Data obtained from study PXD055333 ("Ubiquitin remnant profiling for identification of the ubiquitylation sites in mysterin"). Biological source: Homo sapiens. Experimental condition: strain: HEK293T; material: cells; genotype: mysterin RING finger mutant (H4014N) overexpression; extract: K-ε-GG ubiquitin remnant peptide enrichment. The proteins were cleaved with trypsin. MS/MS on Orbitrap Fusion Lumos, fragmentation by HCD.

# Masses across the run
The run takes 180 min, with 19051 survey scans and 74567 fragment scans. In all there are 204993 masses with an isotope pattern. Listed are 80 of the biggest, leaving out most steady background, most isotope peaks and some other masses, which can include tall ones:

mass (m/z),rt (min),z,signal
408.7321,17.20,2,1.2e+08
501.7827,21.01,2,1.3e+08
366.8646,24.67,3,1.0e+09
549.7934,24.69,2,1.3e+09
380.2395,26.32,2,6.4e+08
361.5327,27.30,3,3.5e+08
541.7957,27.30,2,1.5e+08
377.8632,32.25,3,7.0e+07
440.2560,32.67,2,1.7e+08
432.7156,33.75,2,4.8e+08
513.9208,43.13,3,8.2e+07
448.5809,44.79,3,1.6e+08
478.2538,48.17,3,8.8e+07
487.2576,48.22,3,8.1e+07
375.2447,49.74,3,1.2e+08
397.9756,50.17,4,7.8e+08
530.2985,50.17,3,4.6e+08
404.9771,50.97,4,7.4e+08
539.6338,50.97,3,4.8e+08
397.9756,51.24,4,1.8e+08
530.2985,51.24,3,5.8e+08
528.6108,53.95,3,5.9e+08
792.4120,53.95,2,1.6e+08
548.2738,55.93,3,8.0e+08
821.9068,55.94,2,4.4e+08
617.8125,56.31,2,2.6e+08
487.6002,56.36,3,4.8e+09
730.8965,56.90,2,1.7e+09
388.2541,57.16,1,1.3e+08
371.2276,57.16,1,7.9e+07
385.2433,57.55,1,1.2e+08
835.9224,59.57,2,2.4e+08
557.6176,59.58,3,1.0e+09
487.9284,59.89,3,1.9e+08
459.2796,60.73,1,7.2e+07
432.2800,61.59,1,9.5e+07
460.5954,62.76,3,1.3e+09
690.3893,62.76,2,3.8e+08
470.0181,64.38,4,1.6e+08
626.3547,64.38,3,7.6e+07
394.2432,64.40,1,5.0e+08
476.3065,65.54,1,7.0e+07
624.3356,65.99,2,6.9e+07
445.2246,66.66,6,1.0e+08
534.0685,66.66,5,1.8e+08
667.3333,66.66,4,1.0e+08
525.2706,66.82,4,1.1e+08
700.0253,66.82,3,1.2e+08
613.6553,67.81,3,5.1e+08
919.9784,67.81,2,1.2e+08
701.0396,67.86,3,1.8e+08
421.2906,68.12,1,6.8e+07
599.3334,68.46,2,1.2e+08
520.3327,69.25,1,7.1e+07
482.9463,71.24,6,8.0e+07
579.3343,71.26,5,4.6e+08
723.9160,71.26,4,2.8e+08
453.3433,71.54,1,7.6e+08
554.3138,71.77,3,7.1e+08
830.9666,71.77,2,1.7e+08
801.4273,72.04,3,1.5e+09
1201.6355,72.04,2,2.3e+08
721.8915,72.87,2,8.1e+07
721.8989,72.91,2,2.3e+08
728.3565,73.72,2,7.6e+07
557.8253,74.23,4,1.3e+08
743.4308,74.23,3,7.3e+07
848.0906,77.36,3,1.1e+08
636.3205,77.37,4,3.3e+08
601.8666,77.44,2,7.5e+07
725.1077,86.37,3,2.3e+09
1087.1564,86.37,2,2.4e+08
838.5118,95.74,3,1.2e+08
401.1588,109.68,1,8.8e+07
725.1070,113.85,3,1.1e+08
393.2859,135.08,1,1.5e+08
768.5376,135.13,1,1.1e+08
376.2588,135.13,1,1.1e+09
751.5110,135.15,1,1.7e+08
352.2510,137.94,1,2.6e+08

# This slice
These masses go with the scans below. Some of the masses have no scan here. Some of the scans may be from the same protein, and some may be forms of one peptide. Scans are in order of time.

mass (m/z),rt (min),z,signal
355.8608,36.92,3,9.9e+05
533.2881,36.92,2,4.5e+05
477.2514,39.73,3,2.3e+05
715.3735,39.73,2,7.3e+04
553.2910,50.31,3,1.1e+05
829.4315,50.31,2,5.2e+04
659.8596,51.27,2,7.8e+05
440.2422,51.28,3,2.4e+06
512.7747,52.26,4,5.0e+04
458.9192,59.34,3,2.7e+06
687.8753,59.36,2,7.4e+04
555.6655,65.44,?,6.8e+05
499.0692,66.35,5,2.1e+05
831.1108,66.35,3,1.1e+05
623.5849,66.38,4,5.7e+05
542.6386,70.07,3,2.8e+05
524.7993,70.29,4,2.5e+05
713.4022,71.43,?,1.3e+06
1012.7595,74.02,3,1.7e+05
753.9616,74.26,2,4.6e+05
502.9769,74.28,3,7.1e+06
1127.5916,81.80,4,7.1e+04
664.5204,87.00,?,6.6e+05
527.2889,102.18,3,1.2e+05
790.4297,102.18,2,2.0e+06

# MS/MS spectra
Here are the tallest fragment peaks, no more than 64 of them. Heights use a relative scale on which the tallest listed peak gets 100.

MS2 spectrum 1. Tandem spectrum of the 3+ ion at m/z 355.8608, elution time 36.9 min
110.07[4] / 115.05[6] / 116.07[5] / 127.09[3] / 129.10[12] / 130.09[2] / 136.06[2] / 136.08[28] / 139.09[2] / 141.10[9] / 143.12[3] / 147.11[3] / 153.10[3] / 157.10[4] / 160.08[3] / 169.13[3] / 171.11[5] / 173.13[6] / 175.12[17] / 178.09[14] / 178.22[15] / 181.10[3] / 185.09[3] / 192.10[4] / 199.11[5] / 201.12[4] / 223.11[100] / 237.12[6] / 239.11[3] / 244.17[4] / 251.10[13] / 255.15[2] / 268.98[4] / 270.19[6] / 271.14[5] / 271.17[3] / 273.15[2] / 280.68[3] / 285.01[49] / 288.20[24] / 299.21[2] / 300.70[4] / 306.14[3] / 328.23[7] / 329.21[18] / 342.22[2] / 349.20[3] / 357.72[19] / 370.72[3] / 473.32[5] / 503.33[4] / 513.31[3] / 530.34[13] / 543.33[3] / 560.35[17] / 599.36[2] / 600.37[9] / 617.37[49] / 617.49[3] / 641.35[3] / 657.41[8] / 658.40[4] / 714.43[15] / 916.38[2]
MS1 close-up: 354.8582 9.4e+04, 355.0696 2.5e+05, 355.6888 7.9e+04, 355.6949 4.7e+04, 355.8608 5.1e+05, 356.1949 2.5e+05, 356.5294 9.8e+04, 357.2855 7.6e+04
Top candidate: SYTPSK[GG]IR
Assignment confidence: 99%
Alternatives: none
What each peak is:
Imm-Y: 136.08
internal-PS-CO: 157.10
internal-TP-CO: 171.11
y1: 175.12
internal-TP-H2O: 181.10
internal-PS: 185.09
internal-TP: 199.11
a2: 223.11
b2: 251.10
y2-H2O: 270.19
y2-NH3: 271.17
y2: 288.20
y5-NH3 2+: 349.20
y5 2+: 357.72
y3-NH3: 513.31
y3: 530.34
y4-H2O: 599.36
y4: 617.37
y5: 714.43

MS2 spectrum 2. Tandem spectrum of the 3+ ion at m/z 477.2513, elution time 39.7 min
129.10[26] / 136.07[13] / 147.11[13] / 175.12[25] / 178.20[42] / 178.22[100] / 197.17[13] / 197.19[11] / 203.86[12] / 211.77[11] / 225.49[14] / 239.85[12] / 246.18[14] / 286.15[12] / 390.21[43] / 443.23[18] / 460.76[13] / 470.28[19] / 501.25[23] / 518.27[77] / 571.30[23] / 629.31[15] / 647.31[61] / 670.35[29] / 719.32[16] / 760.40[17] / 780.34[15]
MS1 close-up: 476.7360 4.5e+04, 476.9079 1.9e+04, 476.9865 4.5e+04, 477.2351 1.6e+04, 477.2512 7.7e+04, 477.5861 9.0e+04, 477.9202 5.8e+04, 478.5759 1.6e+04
Top candidate: LNK[GG]AEIEQSQR
Assignment confidence: 99%
Alternatives: none
What each peak is:
y1: 175.12
y3: 390.21
internal-K[GG]AE: 443.23
b3: 470.28
y4-NH3: 501.25
y4: 518.27
y5-H2O: 629.31
y5: 647.31
b5: 670.35
y6: 760.40

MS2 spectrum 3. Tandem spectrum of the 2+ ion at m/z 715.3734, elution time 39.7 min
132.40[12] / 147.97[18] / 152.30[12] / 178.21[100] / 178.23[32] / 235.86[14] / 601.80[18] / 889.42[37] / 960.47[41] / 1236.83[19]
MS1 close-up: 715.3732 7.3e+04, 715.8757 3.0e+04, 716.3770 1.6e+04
Top candidate: LNK[GG]AEIEQSQR
Assignment confidence: 90%
Alternatives: none
What each peak is:
y9 2+: 601.80
y7: 889.42
y8: 960.47

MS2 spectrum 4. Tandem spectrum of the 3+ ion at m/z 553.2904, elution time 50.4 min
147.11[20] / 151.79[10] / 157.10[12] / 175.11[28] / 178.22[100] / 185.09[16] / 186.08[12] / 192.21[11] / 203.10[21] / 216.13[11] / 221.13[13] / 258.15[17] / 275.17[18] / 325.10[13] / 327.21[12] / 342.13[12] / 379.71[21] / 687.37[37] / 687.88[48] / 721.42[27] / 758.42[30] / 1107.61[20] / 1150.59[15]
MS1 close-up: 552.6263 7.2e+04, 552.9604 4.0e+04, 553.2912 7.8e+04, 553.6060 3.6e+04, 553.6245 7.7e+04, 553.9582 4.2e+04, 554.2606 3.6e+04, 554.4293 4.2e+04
Top candidate: TTSNFSGK[GG]GYIIQK
Assignment confidence: 90%
Alternatives: none
What each peak is:
y1: 147.11
a2: 175.11
b2-H2O: 185.09
b2: 203.10
y2-NH3: 258.15
y2: 275.17
y6: 721.42
y9: 1107.61

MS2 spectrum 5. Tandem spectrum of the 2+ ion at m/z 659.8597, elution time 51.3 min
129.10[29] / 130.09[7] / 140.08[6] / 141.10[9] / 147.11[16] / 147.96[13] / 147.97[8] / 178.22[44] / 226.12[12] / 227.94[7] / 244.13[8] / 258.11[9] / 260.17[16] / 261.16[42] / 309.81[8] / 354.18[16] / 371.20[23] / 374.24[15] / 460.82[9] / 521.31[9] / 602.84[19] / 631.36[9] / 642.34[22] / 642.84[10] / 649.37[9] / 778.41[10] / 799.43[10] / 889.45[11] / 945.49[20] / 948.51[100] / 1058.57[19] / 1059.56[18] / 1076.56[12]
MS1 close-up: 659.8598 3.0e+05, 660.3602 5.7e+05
Top candidate: K[GG]QGLEQFINK
Assignment confidence: 99%
Alternatives: none
What each peak is:
y1-H2O: 129.10
y1-NH3: 130.09
y1: 147.11
y2-NH3: 244.13
internal-EQ: 258.11
y2: 261.16
b2-NH3: 354.18
b2: 371.20
y3: 374.24
y4: 521.31
y5: 649.37
y6: 778.41
b7: 945.49
y8: 948.51
b8: 1058.57
y9-NH3: 1059.56
y9: 1076.56

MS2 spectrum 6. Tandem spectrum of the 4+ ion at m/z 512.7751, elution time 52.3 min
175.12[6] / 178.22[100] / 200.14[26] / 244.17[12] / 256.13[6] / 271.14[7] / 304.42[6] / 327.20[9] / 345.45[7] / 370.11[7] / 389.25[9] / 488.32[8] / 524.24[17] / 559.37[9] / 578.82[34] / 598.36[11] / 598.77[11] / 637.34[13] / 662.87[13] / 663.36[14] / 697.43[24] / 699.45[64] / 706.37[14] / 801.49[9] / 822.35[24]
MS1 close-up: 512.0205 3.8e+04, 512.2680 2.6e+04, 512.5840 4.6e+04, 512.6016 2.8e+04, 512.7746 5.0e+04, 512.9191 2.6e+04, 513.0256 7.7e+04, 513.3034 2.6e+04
Top candidate: VHSEAISPAPEEK[GG]AVTLR
Assignment confidence: 99%
Alternatives: none
What each peak is:
y1: 175.12
y3: 389.25
y4: 488.32
b5: 524.24
y5: 559.37
y9 2+: 578.82
b6: 637.34
y11 2+: 662.87
y12 2+: 706.37
y6: 801.49

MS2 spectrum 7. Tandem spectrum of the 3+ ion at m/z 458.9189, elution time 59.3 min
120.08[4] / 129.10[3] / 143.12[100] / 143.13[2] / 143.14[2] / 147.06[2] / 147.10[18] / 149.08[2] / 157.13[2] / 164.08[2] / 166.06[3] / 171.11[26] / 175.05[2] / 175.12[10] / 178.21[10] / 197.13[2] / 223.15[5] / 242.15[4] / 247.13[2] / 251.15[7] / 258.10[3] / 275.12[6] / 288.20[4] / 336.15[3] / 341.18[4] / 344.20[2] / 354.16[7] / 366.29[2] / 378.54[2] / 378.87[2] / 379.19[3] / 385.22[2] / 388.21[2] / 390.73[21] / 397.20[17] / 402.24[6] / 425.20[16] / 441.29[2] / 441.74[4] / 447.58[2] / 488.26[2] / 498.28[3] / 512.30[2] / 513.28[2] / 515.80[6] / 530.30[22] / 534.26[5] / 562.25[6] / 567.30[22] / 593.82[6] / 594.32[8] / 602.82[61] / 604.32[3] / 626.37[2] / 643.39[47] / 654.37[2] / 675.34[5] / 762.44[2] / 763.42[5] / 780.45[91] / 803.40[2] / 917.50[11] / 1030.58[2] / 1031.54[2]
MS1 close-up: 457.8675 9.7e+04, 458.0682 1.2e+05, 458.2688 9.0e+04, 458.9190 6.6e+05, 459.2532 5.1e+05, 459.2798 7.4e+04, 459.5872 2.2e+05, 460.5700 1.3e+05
Top candidate: LAC[Carbamidomethyl]LHHLQNLR
Assignment confidence: 99%
Alternatives: none
What each peak is:
a2: 157.13
y1: 175.12
y2: 288.20
y8 3+: 344.20
y3-NH3: 385.22
internal-LHH: 388.21
y6 2+: 390.73
y3: 402.24
y4-NH3: 513.28
y8 2+: 515.80
y4: 530.30
y5: 643.39
y6-NH3: 763.42
y6: 780.45
y7: 917.50
y8: 1030.58

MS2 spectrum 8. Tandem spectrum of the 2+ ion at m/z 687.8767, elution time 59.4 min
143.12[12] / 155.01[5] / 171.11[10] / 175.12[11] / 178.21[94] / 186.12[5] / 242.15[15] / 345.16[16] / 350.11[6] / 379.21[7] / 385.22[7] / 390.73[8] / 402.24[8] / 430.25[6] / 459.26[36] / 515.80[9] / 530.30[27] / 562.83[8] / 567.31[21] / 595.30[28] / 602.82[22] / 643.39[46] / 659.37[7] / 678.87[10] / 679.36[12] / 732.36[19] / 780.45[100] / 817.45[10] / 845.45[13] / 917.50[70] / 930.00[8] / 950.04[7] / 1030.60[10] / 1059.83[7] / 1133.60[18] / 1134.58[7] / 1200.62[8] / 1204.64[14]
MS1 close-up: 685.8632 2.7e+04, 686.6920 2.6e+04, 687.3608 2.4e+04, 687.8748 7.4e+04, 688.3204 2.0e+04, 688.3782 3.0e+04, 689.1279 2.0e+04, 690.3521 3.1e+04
The same neutral mass as scan 7, at another charge and at about the same time. A modification may sit on another residue here, which would move the fragments between the two sites. The peaks in common include scan 7's y3, y4, y5, y6, y6 2+, y7, y8 and y8 2+.
Top candidate: GLACLHHLQNLR
Assignment confidence: 99%
Alternatives: none
What each peak is:
a2: 143.12
b2: 171.11
y1: 175.12
b3: 242.15
b4: 345.16
y3-NH3: 385.22
y6 2+: 390.73
y3: 402.24
y7 2+: 459.26
y8 2+: 515.80
y4: 530.30
y9 2+: 567.31
b6: 595.30
y10 2+: 602.82
y5: 643.39
y11 2+: 659.37
precursor-H2O 2+: 678.87
precursor-NH3 2+: 679.36
b7: 732.36
y6: 780.45
a8: 817.45
b8: 845.45
y7: 917.50
y8: 1030.60
y9: 1133.60
b11: 1200.62
y10: 1204.64

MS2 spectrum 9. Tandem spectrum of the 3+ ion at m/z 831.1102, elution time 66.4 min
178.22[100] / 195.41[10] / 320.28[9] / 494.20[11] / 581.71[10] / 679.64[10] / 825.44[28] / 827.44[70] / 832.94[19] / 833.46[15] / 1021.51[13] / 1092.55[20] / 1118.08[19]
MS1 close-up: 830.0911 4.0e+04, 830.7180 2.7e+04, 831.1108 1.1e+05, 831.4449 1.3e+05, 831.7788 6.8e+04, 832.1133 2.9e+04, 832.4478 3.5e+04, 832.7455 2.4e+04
Top candidate: KQGLEQFINK[GG]VAGHPLAQNER
Assignment confidence: 50%
Alternatives: K[GG]QGLEQFINKVAGHPLAQNER [10%]; none of these [40%]
The site of the modification is ambiguous.
What each peak is (first sequence):
precursor-NH3 3+: 825.44
y7: 827.44
b14 2+: 832.94
y9: 1021.51
y10: 1092.55
y19 2+: 1118.08

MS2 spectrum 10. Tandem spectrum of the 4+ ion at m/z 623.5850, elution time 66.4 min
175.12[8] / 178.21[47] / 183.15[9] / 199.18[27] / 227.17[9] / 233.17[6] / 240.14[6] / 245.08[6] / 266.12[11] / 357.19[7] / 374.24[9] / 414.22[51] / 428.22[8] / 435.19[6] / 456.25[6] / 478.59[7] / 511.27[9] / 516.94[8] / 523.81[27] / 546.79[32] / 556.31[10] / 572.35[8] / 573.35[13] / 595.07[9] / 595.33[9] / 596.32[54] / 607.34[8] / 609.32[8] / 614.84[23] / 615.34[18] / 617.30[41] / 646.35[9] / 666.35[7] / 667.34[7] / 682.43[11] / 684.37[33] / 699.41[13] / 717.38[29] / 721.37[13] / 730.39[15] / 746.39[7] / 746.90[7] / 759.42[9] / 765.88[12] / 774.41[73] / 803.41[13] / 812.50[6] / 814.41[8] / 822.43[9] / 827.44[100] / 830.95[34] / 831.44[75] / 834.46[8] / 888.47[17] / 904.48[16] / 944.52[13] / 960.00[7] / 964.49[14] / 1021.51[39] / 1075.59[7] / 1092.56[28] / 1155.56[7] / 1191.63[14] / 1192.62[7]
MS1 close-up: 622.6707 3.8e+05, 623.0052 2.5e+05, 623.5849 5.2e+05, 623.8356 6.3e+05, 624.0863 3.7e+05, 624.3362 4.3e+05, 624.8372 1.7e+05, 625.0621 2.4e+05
Top candidate: KQGLEQFINK[GG]VAGHPLAQNER
Assignment confidence: 99%
Alternatives: none
What each peak is:
y1: 175.12
b2-NH3: 240.14
internal-AGH: 266.12
y6-NH3 2+: 357.19
y7 2+: 414.22
internal-QGLE: 428.22
internal-NK[GG]V: 456.25
y12 3+: 478.59
y9 2+: 511.27
y10 2+: 546.79
b5: 556.31
y11 2+: 596.32
y5: 617.30
b6-H2O: 666.35
b6-NH3: 667.34
b6: 684.37
y12 2+: 717.38
y6: 730.39
y13-NH3 2+: 765.88
y13 2+: 774.41
b7-NH3: 814.41
y14-NH3 2+: 822.43
y7: 827.44
y14 2+: 830.95
b7: 831.44
y15 2+: 904.48
b8: 944.52
y16-NH3 2+: 960.00
y8: 964.49
y9: 1021.51
y10: 1092.56
y11: 1191.63

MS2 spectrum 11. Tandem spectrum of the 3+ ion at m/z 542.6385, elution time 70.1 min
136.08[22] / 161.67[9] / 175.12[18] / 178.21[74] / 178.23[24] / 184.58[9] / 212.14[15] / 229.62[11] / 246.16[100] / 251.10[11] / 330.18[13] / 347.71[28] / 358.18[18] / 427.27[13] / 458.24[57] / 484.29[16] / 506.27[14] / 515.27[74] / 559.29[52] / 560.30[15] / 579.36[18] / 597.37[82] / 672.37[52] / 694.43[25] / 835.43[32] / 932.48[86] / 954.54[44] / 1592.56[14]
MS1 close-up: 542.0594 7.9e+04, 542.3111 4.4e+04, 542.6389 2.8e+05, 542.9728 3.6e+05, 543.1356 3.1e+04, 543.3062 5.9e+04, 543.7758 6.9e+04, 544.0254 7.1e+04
Top candidate: GK[GG]LALPPYLTPDAR
Assignment confidence: 99%
Alternatives: none
What each peak is:
Imm-Y: 136.08
y1: 175.12
y4 2+: 229.62
y2: 246.16
b6 2+: 347.71
internal-PPY: 358.18
internal-K[GG]LA: 427.27
y4: 458.24
b4: 484.29
y9-H2O 2+: 506.27
y9 2+: 515.27
y5: 559.29
b5-H2O: 579.36
b5: 597.37
y6: 672.37
b6: 694.43
y7: 835.43
y8: 932.48
b8: 954.54

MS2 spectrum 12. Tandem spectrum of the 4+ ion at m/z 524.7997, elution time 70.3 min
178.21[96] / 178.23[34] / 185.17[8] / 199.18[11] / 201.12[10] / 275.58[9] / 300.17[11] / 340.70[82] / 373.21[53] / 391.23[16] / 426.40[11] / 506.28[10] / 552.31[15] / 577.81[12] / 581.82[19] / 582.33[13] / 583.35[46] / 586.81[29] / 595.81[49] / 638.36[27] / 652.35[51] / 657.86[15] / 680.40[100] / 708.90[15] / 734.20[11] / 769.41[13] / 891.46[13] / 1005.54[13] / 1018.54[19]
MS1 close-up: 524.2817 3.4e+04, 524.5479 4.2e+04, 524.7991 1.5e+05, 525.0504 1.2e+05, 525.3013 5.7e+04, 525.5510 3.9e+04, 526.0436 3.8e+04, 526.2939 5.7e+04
Top candidate: GK[GG]LEEAHPTLIIPPLPEK
Assignment confidence: 90%
Alternatives: none
What each peak is:
b2: 300.17
y6 2+: 340.70
y3: 373.21
y5: 583.35
b10-H2O 2+: 586.81
b10 2+: 595.81
b11 2+: 652.35
y6: 680.40
b12 2+: 708.90

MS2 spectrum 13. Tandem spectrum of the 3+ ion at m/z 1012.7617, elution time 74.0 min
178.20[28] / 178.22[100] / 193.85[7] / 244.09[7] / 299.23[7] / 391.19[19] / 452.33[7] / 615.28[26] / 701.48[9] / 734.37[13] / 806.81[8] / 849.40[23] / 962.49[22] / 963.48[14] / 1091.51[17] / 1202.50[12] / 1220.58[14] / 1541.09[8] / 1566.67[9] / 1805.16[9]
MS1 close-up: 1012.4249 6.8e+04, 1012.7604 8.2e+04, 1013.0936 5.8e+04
Top candidate: none found

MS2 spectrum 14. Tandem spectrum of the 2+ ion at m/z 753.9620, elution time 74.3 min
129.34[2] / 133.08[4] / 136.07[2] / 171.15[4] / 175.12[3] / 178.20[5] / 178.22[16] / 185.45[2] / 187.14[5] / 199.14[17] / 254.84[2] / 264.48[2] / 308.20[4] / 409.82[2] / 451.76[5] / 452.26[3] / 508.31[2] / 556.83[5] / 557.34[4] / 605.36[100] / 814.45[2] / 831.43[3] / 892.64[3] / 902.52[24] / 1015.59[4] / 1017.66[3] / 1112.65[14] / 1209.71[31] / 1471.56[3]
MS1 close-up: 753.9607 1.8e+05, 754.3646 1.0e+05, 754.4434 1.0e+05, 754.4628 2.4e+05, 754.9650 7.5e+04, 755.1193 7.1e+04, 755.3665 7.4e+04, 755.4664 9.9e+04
Top candidate: VVVPPLPGK[GG]AFLR
Assignment confidence: 99%
Alternatives: none
What each peak is:
a2: 171.15
y1: 175.12
b2: 199.14
internal-PPL: 308.20
y7 2+: 451.76
y9 2+: 556.83
y10 2+: 605.36
y7: 902.52
y8: 1015.59
y9: 1112.65
y10: 1209.71

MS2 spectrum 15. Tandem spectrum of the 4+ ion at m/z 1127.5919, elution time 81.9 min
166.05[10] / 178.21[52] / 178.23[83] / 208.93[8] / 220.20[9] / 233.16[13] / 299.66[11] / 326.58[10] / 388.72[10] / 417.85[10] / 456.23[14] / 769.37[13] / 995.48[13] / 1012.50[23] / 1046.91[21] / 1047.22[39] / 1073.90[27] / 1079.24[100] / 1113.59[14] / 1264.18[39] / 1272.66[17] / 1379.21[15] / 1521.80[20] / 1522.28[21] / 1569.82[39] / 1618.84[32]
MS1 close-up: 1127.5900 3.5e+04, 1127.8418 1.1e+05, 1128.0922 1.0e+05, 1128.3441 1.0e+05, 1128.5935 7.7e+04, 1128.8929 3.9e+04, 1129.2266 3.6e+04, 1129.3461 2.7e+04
Top candidate: unassigned

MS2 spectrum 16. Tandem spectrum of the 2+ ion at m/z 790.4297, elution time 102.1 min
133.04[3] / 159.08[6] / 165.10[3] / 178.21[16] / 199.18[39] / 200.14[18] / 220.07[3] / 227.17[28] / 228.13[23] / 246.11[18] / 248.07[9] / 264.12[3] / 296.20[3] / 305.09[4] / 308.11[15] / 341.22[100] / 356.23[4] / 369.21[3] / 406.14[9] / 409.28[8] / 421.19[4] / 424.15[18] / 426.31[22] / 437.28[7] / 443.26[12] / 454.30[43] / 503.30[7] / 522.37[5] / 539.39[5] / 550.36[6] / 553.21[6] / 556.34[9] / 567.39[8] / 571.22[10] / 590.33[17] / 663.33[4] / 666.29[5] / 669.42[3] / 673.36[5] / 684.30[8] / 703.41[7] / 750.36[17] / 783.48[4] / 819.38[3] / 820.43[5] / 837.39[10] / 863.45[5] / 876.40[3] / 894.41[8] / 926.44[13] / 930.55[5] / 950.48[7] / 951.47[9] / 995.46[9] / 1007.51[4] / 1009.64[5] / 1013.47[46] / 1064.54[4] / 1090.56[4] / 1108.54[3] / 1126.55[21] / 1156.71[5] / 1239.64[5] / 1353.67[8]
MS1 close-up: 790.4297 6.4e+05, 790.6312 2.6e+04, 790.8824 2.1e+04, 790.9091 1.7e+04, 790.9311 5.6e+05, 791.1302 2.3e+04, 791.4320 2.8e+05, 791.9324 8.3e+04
Top candidate: LLNLISK[GG]LFC[Carbamidomethyl]SGT
Assignment confidence: 99%
Alternatives: none
What each peak is:
Imm-C(cam): 133.04
y2-H2O: 159.08
a2: 199.18
internal-LN-CO: 200.14
internal-C[Carbamidomethyl]S-CO: 220.07
b2: 227.17
internal-LN: 228.13
y3-H2O: 246.11
internal-C[Carbamidomethyl]S: 248.07
y3: 264.12
internal-C[Carbamidomethyl]SG: 305.09
internal-FC[Carbamidomethyl]: 308.11
b3: 341.22
internal-K[GG]L: 356.23
y4-H2O: 406.14
internal-LFC[Carbamidomethyl]: 421.19
y4: 424.15
a4: 426.31
b4-NH3: 437.28
internal-ISK[GG]: 443.26
b4: 454.30
internal-K[GG]LF: 503.30
a5: 539.39
b5-NH3: 550.36
y5-H2O: 553.21
internal-LISK[GG]: 556.34
b5: 567.39
y5: 571.22
internal-SK[GG]LF: 590.33
internal-K[GG]LFC[Carbamidomethyl]: 663.33
y6-H2O: 666.29
y6: 684.30
y7: 926.44
y8-H2O: 995.46
b8: 1009.64
y8: 1013.47
y9-H2O: 1108.54
y9: 1126.55
b9: 1156.71
y10: 1239.64
y11: 1353.67

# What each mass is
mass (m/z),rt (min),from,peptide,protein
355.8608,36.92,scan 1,SYTPSK[GG]IR,SNX3
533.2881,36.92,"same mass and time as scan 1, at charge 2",SYTPSK[GG]IR,SNX3
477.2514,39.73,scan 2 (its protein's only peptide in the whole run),LNK[GG]AEIEQSQR,RAB28 (rests on one peptide)
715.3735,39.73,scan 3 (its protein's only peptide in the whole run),LNK[GG]AEIEQSQR,RAB28 (rests on one peptide)
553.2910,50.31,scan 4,TTSNFSGK[GG]GYIIQK,NEMF
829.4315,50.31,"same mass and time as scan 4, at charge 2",TTSNFSGK[GG]GYIIQK,NEMF
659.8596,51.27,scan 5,K[GG]QGLEQFINK,SNX3
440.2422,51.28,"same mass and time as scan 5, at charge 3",K[GG]QGLEQFINK,SNX3
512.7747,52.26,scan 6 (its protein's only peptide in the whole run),VHSEAISPAPEEK[GG]AVTLR,KIAA1671 (rests on one peptide)
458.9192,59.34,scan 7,LAC[Carbamidomethyl]LHHLQNLR,DMAC2
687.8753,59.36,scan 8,GLACLHHLQNLR,DMAC2
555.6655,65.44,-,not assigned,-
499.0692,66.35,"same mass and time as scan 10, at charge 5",KQGLEQFINK[GG]VAGHPLAQNER,SNX3
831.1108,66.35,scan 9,KQGLEQFINK[GG]VAGHPLAQNER (only a guess),"SNX3, if the peptide is right"
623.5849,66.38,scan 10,KQGLEQFINK[GG]VAGHPLAQNER,SNX3
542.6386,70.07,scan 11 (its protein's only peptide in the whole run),GK[GG]LALPPYLTPDAR,RPS6KB2 (rests on one peptide)
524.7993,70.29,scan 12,GK[GG]LEEAHPTLIIPPLPEK,SNX7
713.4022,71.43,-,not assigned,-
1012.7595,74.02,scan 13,not assigned,-
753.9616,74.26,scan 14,VVVPPLPGK[GG]AFLR,SNX3
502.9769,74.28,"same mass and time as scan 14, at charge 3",VVVPPLPGK[GG]AFLR,SNX3
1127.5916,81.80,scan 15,not assigned,-
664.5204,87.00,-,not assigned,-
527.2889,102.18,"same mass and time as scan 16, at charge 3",LLNLISK[GG]LFC[Carbamidomethyl]SGT,PMAIP1
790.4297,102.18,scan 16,LLNLISK[GG]LFC[Carbamidomethyl]SGT,PMAIP1

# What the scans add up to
- Scans 1, 5, 10 and 14: 4 peptides of Sorting nexin-3 (SNX3, O60493). These scans cover residues 87-99, 119-139 and 153-160 of its 162 residues. Scan 9 may belong here too.
- Scans 7 and 8: 2 peptides of Distal membrane-arm assembly complex protein 2 (DMAC2, Q9NW81). These scans cover residues 191-202 of its 257 residues.